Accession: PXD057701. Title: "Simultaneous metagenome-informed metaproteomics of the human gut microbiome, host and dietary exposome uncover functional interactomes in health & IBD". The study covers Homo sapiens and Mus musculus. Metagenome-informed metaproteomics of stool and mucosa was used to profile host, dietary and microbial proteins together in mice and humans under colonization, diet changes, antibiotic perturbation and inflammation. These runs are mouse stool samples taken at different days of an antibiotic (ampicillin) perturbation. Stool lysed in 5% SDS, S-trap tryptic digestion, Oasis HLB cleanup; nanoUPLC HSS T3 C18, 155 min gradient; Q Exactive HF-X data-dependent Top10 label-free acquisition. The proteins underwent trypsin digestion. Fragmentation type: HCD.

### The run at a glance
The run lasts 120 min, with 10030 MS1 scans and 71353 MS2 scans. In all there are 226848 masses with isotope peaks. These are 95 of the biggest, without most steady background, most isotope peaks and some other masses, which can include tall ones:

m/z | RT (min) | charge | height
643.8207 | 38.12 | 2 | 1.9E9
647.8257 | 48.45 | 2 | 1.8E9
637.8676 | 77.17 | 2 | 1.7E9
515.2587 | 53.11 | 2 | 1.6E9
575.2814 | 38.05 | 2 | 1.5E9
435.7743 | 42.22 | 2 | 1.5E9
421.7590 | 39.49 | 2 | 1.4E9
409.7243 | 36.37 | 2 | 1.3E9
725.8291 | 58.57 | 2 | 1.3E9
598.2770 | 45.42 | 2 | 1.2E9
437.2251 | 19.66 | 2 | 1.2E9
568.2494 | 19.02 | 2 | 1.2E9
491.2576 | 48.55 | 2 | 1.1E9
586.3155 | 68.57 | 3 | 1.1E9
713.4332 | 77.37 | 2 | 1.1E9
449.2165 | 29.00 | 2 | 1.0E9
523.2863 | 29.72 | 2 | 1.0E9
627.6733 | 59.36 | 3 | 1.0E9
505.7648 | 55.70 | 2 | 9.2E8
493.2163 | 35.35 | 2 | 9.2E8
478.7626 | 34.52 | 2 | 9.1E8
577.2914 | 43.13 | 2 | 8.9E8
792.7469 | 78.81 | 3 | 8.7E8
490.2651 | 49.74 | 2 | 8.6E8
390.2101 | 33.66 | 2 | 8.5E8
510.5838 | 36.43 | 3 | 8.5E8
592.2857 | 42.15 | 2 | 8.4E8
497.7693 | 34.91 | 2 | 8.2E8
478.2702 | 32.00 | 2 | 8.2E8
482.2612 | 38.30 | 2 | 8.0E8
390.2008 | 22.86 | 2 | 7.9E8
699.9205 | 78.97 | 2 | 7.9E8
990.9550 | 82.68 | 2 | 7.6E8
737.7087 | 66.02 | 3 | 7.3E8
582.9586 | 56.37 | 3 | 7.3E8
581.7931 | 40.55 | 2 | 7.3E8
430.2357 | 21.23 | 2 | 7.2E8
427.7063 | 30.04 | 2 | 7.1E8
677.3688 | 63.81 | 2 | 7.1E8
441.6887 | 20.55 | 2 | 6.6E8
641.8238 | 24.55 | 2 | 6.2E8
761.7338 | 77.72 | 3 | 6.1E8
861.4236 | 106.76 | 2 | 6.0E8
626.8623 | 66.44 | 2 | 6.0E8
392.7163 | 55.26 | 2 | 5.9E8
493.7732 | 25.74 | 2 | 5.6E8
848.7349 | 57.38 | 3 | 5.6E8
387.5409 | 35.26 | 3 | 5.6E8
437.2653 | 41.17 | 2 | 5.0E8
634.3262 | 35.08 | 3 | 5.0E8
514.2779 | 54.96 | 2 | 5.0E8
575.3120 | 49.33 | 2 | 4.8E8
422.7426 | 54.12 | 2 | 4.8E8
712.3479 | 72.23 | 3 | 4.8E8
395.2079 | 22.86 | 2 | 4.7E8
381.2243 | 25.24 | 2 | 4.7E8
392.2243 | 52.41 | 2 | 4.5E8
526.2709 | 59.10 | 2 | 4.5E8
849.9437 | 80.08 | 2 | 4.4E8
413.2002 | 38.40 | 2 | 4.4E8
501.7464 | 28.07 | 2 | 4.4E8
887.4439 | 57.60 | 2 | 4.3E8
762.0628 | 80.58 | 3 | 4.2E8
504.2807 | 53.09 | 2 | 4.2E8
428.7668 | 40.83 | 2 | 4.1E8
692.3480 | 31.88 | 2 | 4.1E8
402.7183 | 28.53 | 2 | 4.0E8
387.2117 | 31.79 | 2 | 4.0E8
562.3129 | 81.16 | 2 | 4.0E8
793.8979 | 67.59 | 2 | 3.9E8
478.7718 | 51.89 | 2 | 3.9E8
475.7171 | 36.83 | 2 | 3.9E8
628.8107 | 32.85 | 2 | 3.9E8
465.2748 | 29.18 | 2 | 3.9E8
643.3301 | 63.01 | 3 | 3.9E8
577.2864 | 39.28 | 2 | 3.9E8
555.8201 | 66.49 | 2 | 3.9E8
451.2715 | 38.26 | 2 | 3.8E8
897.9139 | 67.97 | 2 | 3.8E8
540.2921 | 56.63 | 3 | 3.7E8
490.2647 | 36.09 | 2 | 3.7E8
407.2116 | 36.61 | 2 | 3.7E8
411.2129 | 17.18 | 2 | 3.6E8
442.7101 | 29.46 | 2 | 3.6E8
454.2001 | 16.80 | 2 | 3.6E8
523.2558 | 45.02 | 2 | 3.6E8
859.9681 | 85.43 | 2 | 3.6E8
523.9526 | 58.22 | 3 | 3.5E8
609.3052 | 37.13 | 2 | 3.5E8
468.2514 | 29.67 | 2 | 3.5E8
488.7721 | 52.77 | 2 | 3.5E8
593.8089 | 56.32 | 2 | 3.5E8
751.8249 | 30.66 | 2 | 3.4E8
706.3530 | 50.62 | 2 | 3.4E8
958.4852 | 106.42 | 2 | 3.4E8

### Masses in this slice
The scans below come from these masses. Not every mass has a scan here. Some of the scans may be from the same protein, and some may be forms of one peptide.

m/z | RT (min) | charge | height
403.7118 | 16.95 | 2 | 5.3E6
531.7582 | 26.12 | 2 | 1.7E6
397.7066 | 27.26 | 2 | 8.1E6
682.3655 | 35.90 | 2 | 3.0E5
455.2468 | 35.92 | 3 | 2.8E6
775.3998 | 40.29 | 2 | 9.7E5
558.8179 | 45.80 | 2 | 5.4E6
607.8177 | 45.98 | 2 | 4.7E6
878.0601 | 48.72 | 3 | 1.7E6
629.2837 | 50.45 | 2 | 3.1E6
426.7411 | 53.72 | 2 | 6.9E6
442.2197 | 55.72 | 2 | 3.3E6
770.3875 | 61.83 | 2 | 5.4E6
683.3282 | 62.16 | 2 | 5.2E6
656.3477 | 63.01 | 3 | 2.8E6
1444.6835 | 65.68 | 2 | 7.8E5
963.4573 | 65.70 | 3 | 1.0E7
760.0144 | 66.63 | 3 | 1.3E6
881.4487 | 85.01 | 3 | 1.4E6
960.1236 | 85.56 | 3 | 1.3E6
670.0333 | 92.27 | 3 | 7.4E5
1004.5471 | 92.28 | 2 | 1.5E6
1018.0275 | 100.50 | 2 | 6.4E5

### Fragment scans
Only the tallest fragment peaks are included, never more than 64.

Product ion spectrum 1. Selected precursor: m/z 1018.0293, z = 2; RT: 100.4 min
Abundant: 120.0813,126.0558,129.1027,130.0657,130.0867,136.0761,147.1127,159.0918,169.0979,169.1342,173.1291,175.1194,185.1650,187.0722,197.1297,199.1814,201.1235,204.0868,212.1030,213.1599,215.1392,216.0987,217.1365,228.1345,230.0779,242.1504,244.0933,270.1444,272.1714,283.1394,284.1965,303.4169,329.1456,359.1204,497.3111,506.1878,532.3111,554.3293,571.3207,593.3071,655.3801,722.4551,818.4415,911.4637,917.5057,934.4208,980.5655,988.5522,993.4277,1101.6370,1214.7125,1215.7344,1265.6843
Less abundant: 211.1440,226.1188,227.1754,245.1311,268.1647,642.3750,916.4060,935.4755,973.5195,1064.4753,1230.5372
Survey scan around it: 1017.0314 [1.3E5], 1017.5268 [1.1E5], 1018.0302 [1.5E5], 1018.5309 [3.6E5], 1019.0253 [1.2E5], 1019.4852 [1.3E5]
Candidates: {"DGGEFDSLLLAVYTGPGPVK": "firm"}
Fragment assignments: {"120.0813": "immonium F", "129.1027": "y1-H2O", "130.0867": "y1-NH3", "136.0761": "immonium Y", "147.1127": "y1", "212.1030": "internal-GPG", "230.0779": "b3", "244.0933": "internal-GGE", "284.1965": "internal-LAV", "359.1204": "b4", "497.3111": "y5", "506.1878": "b5", "554.3293": "y6", "655.3801": "y7", "818.4415": "y8", "916.4060": "b9-H2O", "917.5057": "y9", "934.4208": "b9", "988.5522": "y10", "1101.6370": "y11", "1214.7125": "y12"}

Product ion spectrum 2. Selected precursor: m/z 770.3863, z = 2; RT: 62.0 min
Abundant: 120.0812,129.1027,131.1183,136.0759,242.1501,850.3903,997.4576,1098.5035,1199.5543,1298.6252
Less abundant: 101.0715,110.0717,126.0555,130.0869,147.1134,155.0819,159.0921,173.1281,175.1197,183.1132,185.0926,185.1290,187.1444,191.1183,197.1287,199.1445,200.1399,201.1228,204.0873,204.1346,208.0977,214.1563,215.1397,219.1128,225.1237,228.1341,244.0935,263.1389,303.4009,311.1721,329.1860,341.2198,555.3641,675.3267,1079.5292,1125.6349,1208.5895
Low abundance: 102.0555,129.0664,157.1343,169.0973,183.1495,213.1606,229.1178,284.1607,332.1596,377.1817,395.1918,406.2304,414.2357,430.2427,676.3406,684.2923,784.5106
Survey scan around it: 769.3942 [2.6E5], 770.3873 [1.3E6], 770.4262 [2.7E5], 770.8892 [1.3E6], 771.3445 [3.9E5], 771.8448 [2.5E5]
Candidates: {"IQVTTFPC[+57.0215]YTGPR": "firm"}
Fragment assignments: {"101.0715": "immonium Q", "120.0812": "immonium F", "136.0759": "immonium Y", "155.0819": "internal-GP", "173.1281": "internal-VT-CO", "175.1197": "y1", "183.1132": "internal-VT-H2O", "200.1399": "internal-QV-CO", "201.1228": "internal-VT", "214.1563": "a2", "225.1237": "b2-NH3", "228.1341": "internal-QV", "242.1501": "b2", "341.2198": "b3", "430.2427": "y4", "850.3903": "y7", "997.4576": "y8", "1098.5035": "y9", "1199.5543": "y10", "1298.6252": "y11"}

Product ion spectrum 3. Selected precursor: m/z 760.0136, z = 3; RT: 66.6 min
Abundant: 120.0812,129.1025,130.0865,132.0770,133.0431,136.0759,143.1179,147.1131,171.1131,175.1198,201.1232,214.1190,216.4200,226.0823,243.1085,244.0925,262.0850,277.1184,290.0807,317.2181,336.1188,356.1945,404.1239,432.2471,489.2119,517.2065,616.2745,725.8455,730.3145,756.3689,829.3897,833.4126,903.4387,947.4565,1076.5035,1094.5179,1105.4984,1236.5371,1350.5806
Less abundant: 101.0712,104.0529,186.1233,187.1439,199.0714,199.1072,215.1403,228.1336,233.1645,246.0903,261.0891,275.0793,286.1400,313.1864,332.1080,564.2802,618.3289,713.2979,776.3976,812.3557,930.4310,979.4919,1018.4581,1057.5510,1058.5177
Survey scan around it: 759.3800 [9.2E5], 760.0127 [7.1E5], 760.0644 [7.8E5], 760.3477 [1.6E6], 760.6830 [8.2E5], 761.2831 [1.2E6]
Candidates: {"C[+57.0215]ENIVNVVNC[+57.0215]ENGGTWDGLK": "firm"}
Fragment assignments: {"129.1025": "y1-H2O", "130.0865": "y1-NH3", "133.0431": "a1", "147.1131": "y1", "262.0850": "a2", "286.1400": "internal-DGL", "290.0807": "b2", "313.1864": "internal-VNV", "317.2181": "y3", "404.1239": "b3", "432.2471": "y4", "489.2119": "a4", "517.2065": "b4", "616.2745": "b5", "618.3289": "y5", "713.2979": "b6-NH3", "730.3145": "b6", "776.3976": "y7", "812.3557": "b7-NH3", "829.3897": "b7", "833.4126": "y8", "930.4310": "y9-NH3", "947.4565": "y9", "1076.5035": "y10", "1236.5371": "y11", "1350.5806": "y12"}

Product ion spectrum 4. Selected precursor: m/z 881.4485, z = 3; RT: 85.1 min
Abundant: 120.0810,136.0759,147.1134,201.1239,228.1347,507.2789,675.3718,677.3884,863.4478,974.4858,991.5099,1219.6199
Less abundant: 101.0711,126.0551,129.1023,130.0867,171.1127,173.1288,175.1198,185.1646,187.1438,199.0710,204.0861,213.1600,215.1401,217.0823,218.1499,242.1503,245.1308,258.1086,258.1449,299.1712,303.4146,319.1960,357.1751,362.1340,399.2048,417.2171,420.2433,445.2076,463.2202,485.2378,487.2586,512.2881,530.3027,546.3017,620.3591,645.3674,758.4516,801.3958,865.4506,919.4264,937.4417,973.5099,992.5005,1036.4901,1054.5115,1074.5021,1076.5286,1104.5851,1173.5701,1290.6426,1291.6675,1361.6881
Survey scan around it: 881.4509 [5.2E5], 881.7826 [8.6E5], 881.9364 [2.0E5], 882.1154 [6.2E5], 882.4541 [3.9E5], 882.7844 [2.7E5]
Candidates: {"ESYPTYTLVVQAADLQGEGLSTTAK": "firm"}
Fragment assignments: {"101.0711": "immonium Q", "129.1023": "y1-H2O", "130.0867": "y1-NH3", "136.0759": "immonium Y", "147.1134": "y1", "171.1127": "internal-GL", "185.1646": "internal-LV-CO", "187.1438": "internal-TL-CO", "199.0710": "b2-H2O", "201.1239": "y2-NH3", "213.1600": "internal-LV", "215.1401": "internal-TL", "217.0823": "b2", "218.1499": "y2", "228.1347": "internal-VQ", "242.1503": "internal-LQ", "258.1086": "internal-AAD", "258.1449": "internal-GLS", "299.1712": "internal-VQA", "319.1960": "y3", "357.1751": "internal-DLQ", "362.1340": "b3-H2O", "420.2433": "y4", "463.2202": "internal-PTYT", "487.2586": "y10-H2O^2+", "507.2789": "y5", "620.3591": "y6", "675.3718": "internal-PTYTLV", "677.3884": "y7", "863.4478": "y9", "937.4417": "b8-H2O", "973.5099": "y10-H2O", "974.4858": "y10-NH3", "991.5099": "y10", "1036.4901": "b9-H2O", "1054.5115": "b9", "1104.5851": "y11", "1219.6199": "y12", "1290.6426": "y13", "1361.6881": "y14"}

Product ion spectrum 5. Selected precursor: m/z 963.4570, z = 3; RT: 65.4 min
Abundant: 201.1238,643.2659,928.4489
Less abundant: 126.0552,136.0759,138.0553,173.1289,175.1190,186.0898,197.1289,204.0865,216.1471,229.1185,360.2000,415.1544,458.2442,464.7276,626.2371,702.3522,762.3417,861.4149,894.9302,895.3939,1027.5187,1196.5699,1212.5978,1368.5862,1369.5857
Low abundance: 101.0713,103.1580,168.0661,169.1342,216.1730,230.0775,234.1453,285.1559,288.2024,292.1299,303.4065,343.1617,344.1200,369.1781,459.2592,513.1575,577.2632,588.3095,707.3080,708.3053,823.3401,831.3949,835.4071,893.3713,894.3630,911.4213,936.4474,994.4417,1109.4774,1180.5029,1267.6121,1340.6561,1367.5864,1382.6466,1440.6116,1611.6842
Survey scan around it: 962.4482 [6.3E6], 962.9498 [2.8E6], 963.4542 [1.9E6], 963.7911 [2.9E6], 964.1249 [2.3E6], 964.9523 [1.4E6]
Candidates: {"DINDNAPVFNPSTYQGQVPENEVNAR": "firm"}
Fragment assignments: {"101.0713": "immonium Q", "136.0759": "immonium Y", "169.1342": "internal-PV-CO", "175.1190": "y1", "197.1289": "internal-PV", "201.1238": "a2", "229.1185": "b2", "230.0775": "internal-ND", "285.1559": "internal-GQV", "292.1299": "internal-YQ", "343.1617": "b3", "344.1200": "internal-NDN", "360.2000": "y3", "415.1544": "internal-NDNA", "464.7276": "y8^2+", "577.2632": "internal-PSTYQ", "588.3095": "y5", "626.2371": "b6-NH3", "643.2659": "b6", "702.3522": "y6", "831.3949": "y7", "894.9302": "y16^2+", "911.4213": "y8-NH3", "928.4489": "y8", "1027.5187": "y9", "1212.5978": "y11", "1340.6561": "y12"}

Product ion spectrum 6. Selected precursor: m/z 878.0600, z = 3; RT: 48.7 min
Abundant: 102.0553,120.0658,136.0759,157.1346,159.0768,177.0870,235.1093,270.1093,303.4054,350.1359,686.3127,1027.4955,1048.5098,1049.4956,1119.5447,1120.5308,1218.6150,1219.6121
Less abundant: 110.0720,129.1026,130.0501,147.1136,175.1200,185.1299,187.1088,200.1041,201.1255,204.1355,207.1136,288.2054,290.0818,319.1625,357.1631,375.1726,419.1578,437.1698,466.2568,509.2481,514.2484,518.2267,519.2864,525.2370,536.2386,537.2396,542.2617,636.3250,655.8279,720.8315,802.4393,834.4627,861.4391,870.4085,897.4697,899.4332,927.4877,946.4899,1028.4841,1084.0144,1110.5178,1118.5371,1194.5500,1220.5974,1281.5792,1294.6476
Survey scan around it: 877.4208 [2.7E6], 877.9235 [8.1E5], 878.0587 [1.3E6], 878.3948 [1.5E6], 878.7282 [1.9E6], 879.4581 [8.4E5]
Candidates: {"LADNQNKDQVTTLDVHVC[+57.0215]DC[+57.0215]EGT": "good"}
Fragment assignments: {"102.0553": "y1-H2O", "110.0720": "immonium H", "120.0658": "y1", "157.1346": "a2", "159.0768": "y2-H2O", "177.0870": "y2", "185.1299": "b2", "514.2484": "b9^2+", "525.2370": "b5-NH3", "542.2617": "b5", "655.8279": "b12-H2O^2+", "899.4332": "b8", "946.4899": "b17^2+", "1027.4955": "b9", "1084.0144": "b19^2+"}

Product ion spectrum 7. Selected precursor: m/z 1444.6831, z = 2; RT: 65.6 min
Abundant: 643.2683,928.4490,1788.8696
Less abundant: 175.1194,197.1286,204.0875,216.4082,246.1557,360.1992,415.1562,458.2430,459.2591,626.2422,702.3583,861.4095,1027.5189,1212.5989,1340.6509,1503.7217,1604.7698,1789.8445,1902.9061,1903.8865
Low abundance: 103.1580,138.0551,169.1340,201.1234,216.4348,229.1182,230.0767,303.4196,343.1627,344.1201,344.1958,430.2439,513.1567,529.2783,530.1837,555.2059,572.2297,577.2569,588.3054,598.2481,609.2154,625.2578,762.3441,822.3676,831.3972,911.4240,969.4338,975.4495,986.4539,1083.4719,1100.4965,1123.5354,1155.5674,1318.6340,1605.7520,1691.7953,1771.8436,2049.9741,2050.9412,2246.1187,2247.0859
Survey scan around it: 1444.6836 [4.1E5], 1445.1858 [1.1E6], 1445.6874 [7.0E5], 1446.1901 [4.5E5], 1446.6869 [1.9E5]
The same neutral mass as scan 5, in a different charge state and at about the same time. Recurring here: that scan's y3, y5, y6, y7, y8, y9, y11 and y12.
Candidates: {"DINDNAPVFNPSTYQGQVPENEVNAR": "firm"}
Fragment assignments: {"169.1340": "internal-PV-CO", "175.1194": "y1", "197.1286": "internal-PV", "201.1234": "a2", "229.1182": "b2", "230.0767": "internal-ND", "246.1557": "y2", "343.1627": "b3", "344.1201": "internal-NDN", "344.1958": "internal-PVF", "360.1992": "y3", "415.1562": "internal-NDNA", "458.2430": "internal-PVFN", "459.2591": "y4", "555.2059": "b5-NH3", "572.2297": "b5", "588.3054": "y5", "625.2578": "b6-H2O", "626.2422": "b6-NH3", "643.2683": "b6", "702.3583": "y6", "822.3676": "b8-NH3", "831.3972": "y7", "911.4240": "y8-NH3", "928.4490": "y8", "969.4338": "b9-NH3", "986.4539": "b9", "1027.5189": "y9", "1083.4719": "b10-NH3", "1100.4965": "b10", "1123.5354": "y20^2+", "1155.5674": "y10", "1212.5989": "y11", "1340.6509": "y12", "1503.7217": "y13", "1604.7698": "y14", "1691.7953": "y15", "1771.8436": "y16-NH3", "1788.8696": "y16", "1902.9061": "y17", "2049.9741": "y18", "2246.1187": "y20"}

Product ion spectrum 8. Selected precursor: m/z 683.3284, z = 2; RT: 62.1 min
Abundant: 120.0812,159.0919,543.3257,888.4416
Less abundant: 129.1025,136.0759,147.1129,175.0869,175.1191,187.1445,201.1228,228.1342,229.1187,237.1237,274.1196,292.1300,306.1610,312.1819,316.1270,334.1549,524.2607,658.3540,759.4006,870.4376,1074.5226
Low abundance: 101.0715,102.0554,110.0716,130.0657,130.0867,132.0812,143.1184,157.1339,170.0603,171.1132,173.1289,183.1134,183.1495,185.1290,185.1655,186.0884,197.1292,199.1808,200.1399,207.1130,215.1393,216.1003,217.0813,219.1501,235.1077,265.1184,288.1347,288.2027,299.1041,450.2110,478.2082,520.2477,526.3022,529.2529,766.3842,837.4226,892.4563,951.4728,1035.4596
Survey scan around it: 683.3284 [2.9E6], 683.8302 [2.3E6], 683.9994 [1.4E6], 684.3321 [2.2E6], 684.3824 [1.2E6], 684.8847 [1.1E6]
Candidates: {"GSFWETDPGTIR": "firm"}
Fragment assignments: {"102.0554": "immonium E", "120.0812": "immonium F", "159.0919": "immonium W", "175.1191": "y1", "187.1445": "internal-TI-CO", "197.1292": "internal-TI-H2O", "207.1130": "internal-SF-CO", "215.1393": "internal-TI", "217.0813": "internal-TD", "235.1077": "internal-SF", "274.1196": "b3-H2O", "288.1347": "internal-WE-CO", "288.2027": "y2", "292.1300": "b3", "306.1610": "internal-FW-CO", "316.1270": "internal-WE", "334.1549": "internal-FW", "450.2110": "a4", "478.2082": "b4", "526.3022": "y5-NH3", "529.2529": "y9-NH3^2+", "543.3257": "y5", "658.3540": "y6", "759.4006": "y7", "870.4376": "y8-H2O", "888.4416": "y8", "1074.5226": "y9"}

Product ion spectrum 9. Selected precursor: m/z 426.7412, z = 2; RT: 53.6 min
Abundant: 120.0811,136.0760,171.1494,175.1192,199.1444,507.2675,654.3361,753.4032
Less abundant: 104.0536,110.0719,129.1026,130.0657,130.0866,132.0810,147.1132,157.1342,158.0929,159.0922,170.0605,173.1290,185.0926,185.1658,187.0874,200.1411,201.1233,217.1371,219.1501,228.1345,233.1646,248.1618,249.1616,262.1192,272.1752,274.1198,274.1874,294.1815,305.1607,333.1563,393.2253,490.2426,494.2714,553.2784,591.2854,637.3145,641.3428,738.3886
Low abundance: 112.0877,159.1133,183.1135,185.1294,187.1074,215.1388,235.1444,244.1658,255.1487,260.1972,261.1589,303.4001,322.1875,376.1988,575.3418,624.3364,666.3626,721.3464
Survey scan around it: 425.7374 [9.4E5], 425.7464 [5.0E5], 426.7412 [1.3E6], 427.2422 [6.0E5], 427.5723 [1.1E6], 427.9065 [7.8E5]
Candidates: {"VVFNAFR": "firm"}
Fragment assignments: {"112.0877": "immonium R-NH3", "120.0811": "immonium F", "158.0929": "y1-NH3", "171.1494": "a2", "175.1192": "y1", "199.1444": "b2", "262.1192": "internal-FN", "305.1607": "y2-NH3", "322.1875": "y2", "333.1563": "internal-FNA", "376.1988": "y3-NH3", "393.2253": "y3", "490.2426": "y4-NH3", "507.2675": "y4", "637.3145": "y5-NH3", "654.3361": "y5", "753.4032": "y6"}

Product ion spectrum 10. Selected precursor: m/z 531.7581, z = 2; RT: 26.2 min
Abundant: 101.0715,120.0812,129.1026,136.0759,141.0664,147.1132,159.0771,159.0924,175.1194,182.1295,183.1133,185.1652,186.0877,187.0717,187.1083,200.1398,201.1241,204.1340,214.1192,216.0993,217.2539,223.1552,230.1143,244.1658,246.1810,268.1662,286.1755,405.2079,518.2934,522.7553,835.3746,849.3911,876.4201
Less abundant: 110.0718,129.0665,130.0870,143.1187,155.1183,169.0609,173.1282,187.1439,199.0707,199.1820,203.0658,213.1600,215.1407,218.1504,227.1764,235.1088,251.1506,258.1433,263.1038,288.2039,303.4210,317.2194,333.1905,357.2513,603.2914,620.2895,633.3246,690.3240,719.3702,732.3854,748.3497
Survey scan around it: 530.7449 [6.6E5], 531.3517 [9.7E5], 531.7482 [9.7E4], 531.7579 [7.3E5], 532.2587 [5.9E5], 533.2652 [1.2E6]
Candidates: {"QVSDDLTER": "good"}
Fragment assignments: {"101.0715": "a1", "175.1194": "y1", "200.1398": "a2", "405.2079": "y3", "518.2934": "y4", "522.7553": "p-H2O^2+", "633.3246": "y5", "748.3497": "y6", "835.3746": "y7"}

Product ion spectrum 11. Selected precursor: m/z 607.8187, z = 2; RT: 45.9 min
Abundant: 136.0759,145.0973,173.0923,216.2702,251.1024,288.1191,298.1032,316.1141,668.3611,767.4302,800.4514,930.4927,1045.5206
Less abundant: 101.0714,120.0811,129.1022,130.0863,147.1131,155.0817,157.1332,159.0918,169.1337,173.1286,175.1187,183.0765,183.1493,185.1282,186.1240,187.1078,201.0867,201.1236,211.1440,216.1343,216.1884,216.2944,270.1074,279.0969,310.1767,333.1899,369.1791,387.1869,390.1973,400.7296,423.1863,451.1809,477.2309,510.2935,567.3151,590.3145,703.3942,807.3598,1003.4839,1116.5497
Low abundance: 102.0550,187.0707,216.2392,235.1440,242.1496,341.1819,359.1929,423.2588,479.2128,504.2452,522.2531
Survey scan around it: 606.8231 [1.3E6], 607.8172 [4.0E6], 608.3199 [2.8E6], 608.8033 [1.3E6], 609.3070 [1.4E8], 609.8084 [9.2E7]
Candidates: {"EADVPLISNEK": "firm"}
Fragment assignments: {"102.0550": "a1", "129.1022": "y1-H2O", "130.0863": "y1-NH3", "147.1131": "y1", "173.0923": "a2", "183.0765": "b2-H2O", "201.0867": "b2", "288.1191": "a3", "298.1032": "b3-H2O", "316.1141": "b3", "390.1973": "y3", "400.7296": "y7^2+", "477.2309": "y4", "590.3145": "y5", "703.3942": "y6", "800.4514": "y7"}

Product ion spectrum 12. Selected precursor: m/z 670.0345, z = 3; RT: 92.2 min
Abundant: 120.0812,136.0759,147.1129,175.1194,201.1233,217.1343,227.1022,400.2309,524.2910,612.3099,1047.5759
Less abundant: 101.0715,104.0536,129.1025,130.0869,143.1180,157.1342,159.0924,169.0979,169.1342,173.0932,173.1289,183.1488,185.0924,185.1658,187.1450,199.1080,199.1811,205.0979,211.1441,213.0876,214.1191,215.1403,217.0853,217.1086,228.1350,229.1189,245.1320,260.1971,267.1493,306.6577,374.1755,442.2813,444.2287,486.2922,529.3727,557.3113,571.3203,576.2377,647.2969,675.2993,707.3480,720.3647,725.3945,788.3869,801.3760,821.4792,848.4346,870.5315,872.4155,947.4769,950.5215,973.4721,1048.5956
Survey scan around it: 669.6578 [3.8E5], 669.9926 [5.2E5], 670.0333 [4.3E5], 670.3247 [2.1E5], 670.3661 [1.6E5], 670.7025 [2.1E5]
Candidates: {"QMALIYAGIPEYEGVIIK": "firm"}
Fragment assignments: {"101.0715": "a1", "104.0536": "immonium M", "129.1025": "y1-H2O", "130.0869": "y1-NH3", "136.0759": "immonium Y", "147.1129": "y1", "187.1450": "y3^2+", "260.1971": "y2", "444.2287": "b4", "524.2910": "y9^2+", "529.3727": "y5", "557.3113": "b5", "675.2993": "internal-PEYEGV", "821.4792": "y7", "848.4346": "b8", "950.5215": "y8", "1047.5759": "y9"}

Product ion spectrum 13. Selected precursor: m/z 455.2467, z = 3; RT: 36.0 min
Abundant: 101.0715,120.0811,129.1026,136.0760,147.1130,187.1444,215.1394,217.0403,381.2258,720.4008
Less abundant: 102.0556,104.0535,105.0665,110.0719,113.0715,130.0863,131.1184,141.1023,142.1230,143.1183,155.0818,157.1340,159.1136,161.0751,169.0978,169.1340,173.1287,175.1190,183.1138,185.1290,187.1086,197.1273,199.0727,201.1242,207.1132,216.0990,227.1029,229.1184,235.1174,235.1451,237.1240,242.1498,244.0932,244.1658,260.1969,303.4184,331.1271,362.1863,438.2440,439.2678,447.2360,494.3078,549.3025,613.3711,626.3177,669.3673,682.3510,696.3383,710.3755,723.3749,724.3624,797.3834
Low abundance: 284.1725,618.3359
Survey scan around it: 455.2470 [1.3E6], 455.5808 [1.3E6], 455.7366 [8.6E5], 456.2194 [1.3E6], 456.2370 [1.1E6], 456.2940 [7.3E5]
Candidates: {"TIVSQDPELPHK": "firm"}
Fragment assignments: {"101.0715": "immonium Q", "102.0556": "immonium E", "110.0719": "immonium H", "129.1026": "y1-H2O", "130.0863": "y1-NH3", "147.1130": "y1", "187.1444": "a2", "197.1273": "b2-H2O", "215.1394": "b2", "284.1725": "y2", "331.1271": "internal-SQD", "381.2258": "y3", "494.3078": "y4", "626.3177": "b6-H2O", "720.4008": "y6", "723.3749": "b7-H2O"}

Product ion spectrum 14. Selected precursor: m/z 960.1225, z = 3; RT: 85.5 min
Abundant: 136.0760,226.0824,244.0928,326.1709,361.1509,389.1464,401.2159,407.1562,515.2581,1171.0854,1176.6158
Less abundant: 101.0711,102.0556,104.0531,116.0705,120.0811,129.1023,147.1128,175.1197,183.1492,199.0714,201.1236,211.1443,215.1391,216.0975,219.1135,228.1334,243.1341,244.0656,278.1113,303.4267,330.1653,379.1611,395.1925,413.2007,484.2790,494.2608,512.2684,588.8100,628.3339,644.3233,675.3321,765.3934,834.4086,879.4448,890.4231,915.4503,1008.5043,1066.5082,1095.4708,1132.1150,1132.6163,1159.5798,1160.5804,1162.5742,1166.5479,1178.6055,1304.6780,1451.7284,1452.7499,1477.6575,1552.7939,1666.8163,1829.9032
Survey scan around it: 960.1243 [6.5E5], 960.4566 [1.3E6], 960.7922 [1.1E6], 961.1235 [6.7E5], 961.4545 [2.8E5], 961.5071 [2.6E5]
Candidates: {"ENYMPLDSVYNTFQPSLNHINPER": "firm"}
Fragment assignments: {"101.0711": "immonium Q", "102.0556": "a1", "104.0531": "immonium M", "120.0811": "immonium F", "136.0760": "immonium Y", "175.1197": "y1", "183.1492": "internal-PL-CO", "201.1236": "internal-SL", "211.1443": "internal-PL", "216.0975": "a2", "226.0824": "b2-H2O", "228.1334": "internal-LN", "244.0928": "b2", "326.1709": "internal-PLD", "379.1611": "a3", "389.1464": "b3-H2O", "401.2159": "y3", "407.1562": "b3", "413.2007": "internal-PLDS", "512.2684": "internal-PLDSV", "515.2581": "y4", "588.8100": "y10^2+", "628.3339": "y5", "644.3233": "y11-NH3^2+", "675.3321": "internal-PLDSVY", "765.3934": "y6", "879.4448": "y7", "915.4503": "y15^2+", "1008.5043": "y17^2+", "1159.5798": "y10-NH3", "1160.5804": "y10-NH3 M+1", "1162.5742": "y20-NH3^2+", "1171.0854": "y20^2+", "1176.6158": "y10", "1304.6780": "y11", "1451.7284": "y12", "1552.7939": "y13", "1666.8163": "y14", "1829.9032": "y15"}

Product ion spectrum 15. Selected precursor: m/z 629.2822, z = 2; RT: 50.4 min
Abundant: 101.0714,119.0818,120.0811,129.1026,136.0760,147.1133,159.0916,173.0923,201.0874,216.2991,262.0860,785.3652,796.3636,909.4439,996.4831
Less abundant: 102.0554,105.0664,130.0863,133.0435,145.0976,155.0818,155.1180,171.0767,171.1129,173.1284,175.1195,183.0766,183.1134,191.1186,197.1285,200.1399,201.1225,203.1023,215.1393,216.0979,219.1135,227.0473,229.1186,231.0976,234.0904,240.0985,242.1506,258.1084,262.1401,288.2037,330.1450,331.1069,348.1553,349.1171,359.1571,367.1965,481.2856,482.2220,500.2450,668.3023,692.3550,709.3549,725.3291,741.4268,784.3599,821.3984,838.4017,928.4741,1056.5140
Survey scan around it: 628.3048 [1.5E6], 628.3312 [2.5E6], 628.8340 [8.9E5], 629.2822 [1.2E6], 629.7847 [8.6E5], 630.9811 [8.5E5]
Candidates: {"TC[+57.0215]SIAGWGYDK": "firm"}
Fragment assignments: {"129.1026": "y1-H2O", "130.0863": "y1-NH3", "133.0435": "immonium C(cam)", "136.0760": "immonium Y", "147.1133": "y1", "159.0916": "immonium W", "234.0904": "a2", "242.1506": "internal-IAG", "262.0860": "b2", "262.1401": "y2", "331.1069": "b3-H2O", "349.1171": "b3", "482.2220": "y4", "668.3023": "y5", "725.3291": "y6", "796.3636": "y7", "909.4439": "y8", "996.4831": "y9"}

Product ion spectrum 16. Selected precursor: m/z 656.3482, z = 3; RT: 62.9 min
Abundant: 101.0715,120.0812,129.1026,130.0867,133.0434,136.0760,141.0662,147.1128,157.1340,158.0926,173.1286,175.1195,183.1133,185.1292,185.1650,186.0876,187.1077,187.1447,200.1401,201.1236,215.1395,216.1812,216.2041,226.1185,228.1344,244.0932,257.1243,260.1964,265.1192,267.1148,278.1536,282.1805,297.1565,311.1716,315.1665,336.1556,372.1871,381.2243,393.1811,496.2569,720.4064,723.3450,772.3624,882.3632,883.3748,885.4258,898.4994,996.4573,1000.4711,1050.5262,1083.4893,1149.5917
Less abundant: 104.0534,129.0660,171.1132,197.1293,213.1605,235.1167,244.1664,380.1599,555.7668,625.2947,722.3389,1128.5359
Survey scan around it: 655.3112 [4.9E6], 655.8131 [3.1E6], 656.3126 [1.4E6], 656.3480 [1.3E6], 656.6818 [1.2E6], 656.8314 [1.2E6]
Relative to scan 13, this peptide measures about 603.30 Da heavier. The peaks in common include that scan's y1, y3 and y6.
Candidates: {"NAAIAYTIVSQDPELPHK": "good"}
Fragment assignments: {"101.0715": "immonium Q", "129.1026": "y1-H2O", "130.0867": "y1-NH3", "136.0760": "immonium Y", "147.1128": "y1", "158.0926": "a2", "186.0876": "b2", "257.1243": "b3", "297.1565": "internal-VSQ-H2O", "315.1665": "internal-VSQ", "336.1556": "internal-AYT", "381.2243": "y3", "720.4064": "y6", "1050.5262": "y9", "1149.5917": "y10"}

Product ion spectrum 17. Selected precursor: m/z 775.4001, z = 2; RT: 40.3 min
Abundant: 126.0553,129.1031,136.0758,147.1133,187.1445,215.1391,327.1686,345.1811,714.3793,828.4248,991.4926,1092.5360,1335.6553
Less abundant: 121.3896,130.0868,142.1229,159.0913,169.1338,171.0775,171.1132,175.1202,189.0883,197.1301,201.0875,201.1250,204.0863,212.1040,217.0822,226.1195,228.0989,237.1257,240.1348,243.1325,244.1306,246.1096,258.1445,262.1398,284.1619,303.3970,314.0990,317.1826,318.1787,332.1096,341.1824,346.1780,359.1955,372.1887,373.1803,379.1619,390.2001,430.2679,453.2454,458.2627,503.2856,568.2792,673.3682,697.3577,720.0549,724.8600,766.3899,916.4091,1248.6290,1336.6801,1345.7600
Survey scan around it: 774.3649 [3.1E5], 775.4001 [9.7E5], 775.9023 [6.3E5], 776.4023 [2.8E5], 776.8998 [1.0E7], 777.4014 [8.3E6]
Candidates: {"ITSGVTYNPNLQDK": "firm"}
Fragment assignments: {"129.1031": "y1-H2O", "130.0868": "y1-NH3", "136.0758": "immonium Y", "147.1133": "y1", "171.0775": "internal-TS-H2O", "187.1445": "a2", "189.0883": "internal-TS", "197.1301": "b2-H2O", "201.1250": "internal-VT", "212.1040": "internal-NP", "215.1391": "b2", "228.0989": "internal-TSG-H2O", "240.1348": "internal-GVT-H2O", "244.1306": "y2-H2O", "246.1096": "internal-TSG", "258.1445": "internal-GVT", "262.1398": "y2", "284.1619": "b3-H2O", "341.1824": "b4-H2O", "345.1811": "internal-TSGV", "359.1955": "b4", "372.1887": "y3-H2O", "379.1619": "internal-TYN", "390.2001": "y3", "430.2679": "a5", "453.2454": "internal-PNLQ", "458.2627": "b5", "503.2856": "y4", "568.2792": "internal-PNLQD", "697.3577": "y6-NH3", "714.3793": "y6", "766.3899": "p-H2O^2+", "828.4248": "y7", "991.4926": "y8", "1092.5360": "y9", "1248.6290": "y11", "1335.6553": "y12"}

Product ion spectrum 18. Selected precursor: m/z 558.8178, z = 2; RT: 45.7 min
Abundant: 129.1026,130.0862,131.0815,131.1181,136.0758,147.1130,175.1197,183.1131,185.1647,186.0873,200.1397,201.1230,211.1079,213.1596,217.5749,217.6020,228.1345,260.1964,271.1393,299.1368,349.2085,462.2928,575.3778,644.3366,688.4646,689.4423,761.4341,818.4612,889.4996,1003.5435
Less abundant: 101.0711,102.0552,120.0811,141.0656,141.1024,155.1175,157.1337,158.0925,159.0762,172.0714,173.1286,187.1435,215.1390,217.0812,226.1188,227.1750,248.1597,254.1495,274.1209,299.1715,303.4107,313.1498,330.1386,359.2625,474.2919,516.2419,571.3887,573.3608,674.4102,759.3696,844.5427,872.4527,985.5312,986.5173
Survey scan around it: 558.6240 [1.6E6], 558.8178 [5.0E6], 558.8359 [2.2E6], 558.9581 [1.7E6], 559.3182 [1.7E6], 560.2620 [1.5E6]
Candidates: {"INAGSTVDVLK": "firm"}
Fragment assignments: {"129.1026": "y1-H2O", "130.0862": "y1-NH3", "147.1130": "y1", "200.1397": "a2", "211.1079": "b2-NH3", "228.1345": "b2", "260.1964": "y2", "299.1715": "b3", "330.1386": "internal-NAGS", "359.2625": "y3", "474.2919": "y4", "573.3608": "y5", "674.4102": "y6", "761.4341": "y7", "818.4612": "y8", "889.4996": "y9", "985.5312": "y10-H2O", "986.5173": "y10-NH3", "1003.5435": "y10"}

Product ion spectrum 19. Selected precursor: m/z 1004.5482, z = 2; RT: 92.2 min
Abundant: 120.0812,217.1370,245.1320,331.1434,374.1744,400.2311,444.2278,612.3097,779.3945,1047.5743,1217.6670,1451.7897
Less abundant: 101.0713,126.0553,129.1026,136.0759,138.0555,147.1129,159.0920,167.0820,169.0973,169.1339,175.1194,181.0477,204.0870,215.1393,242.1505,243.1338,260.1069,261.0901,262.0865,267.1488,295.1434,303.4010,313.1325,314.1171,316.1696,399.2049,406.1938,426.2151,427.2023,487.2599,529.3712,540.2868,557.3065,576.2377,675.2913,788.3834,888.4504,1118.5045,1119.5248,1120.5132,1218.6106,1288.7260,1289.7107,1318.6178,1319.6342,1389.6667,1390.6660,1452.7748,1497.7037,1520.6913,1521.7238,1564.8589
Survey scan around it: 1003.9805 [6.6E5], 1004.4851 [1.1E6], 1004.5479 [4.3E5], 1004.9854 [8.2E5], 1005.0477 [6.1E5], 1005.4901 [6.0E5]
The same neutral mass as scan 12, in a different charge state and at about the same time. Shared peaks include that scan's b4, b5, y1, y5 and y9.
Candidates: {"QMALIYAGIPEYEGVIIK": "firm"}
Fragment assignments: {"101.0713": "a1", "129.1026": "y1-H2O", "136.0759": "immonium Y", "147.1129": "y1", "242.1505": "internal-AGI", "260.1069": "b2", "313.1325": "b3-H2O", "314.1171": "b3-NH3", "316.1696": "internal-MAL", "331.1434": "b3", "426.2151": "b4-H2O", "427.2023": "b4-NH3", "444.2278": "b4", "529.3712": "y5", "540.2868": "b5-NH3", "557.3065": "b5", "1047.5743": "y9", "1217.6670": "y11", "1288.7260": "y12", "1451.7897": "y13", "1564.8589": "y14"}

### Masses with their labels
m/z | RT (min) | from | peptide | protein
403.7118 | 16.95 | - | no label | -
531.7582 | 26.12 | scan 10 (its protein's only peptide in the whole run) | QVSDDLTER | Phb1 (rests on one peptide)
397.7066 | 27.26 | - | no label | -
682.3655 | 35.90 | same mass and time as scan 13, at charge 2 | TIVSQDPELPHK | Cdh1
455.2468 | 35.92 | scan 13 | TIVSQDPELPHK | Cdh1
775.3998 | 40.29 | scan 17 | ITSGVTYNPNLQDK | Tmprss15
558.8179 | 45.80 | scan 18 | INAGSTVDVLK | Tmprss15
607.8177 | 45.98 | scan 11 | EADVPLISNEK | Tmprss15
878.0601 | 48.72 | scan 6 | LADNQNKDQVTTLDVHVC[+57.0215]DC[+57.0215]EGT | Cdh1
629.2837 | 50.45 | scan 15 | TC[+57.0215]SIAGWGYDK | Tmprss15
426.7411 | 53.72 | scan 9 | VVFNAFR | Tmprss15
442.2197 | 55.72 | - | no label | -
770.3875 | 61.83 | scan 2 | IQVTTFPC[+57.0215]YTGPR | Tmprss15
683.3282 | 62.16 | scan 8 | GSFWETDPGTIR | Tmprss15
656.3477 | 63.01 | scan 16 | NAAIAYTIVSQDPELPHK | Cdh1
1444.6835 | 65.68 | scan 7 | DINDNAPVFNPSTYQGQVPENEVNAR | Cdh1
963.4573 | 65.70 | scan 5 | DINDNAPVFNPSTYQGQVPENEVNAR | Cdh1
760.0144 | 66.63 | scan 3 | C[+57.0215]ENIVNVVNC[+57.0215]ENGGTWDGLK | Muc17
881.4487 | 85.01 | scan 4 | ESYPTYTLVVQAADLQGEGLSTTAK | Cdh1
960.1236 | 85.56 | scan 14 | ENYMPLDSVYNTFQPSLNHINPER | Muc17
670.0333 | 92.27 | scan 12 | QMALIYAGIPEYEGVIIK | Muc17
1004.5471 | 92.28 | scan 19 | QMALIYAGIPEYEGVIIK | Muc17
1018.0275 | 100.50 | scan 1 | DGGEFDSLLLAVYTGPGPVK | Tmprss15

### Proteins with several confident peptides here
- Scans 1, 2, 8, 9, 11, 15, 17 and 18: 8 peptides of Enteropeptidase (Tmprss15, P97435, Mus musculus). These scans cover residues 64-77, 339-350, 414-426, 522-528, 629-648 and 958-990 of its 1069 residues.
- Scans 3, 12, 14 and 19: 3 peptides of Mucin 17, cell surface associated (Muc17, E9PWP7, Mus musculus). These scans cover residues 4143-4162, 4224-4241 and 4462-4485 of its 4499 residues.
- Scans 4, 5, 6, 7, 13 and 16: 5 peptides of Cadherin-1 (Cdh1, P09803, Mus musculus). These scans cover residues 299-316, 338-362, 369-394 and 671-693 of its 884 residues.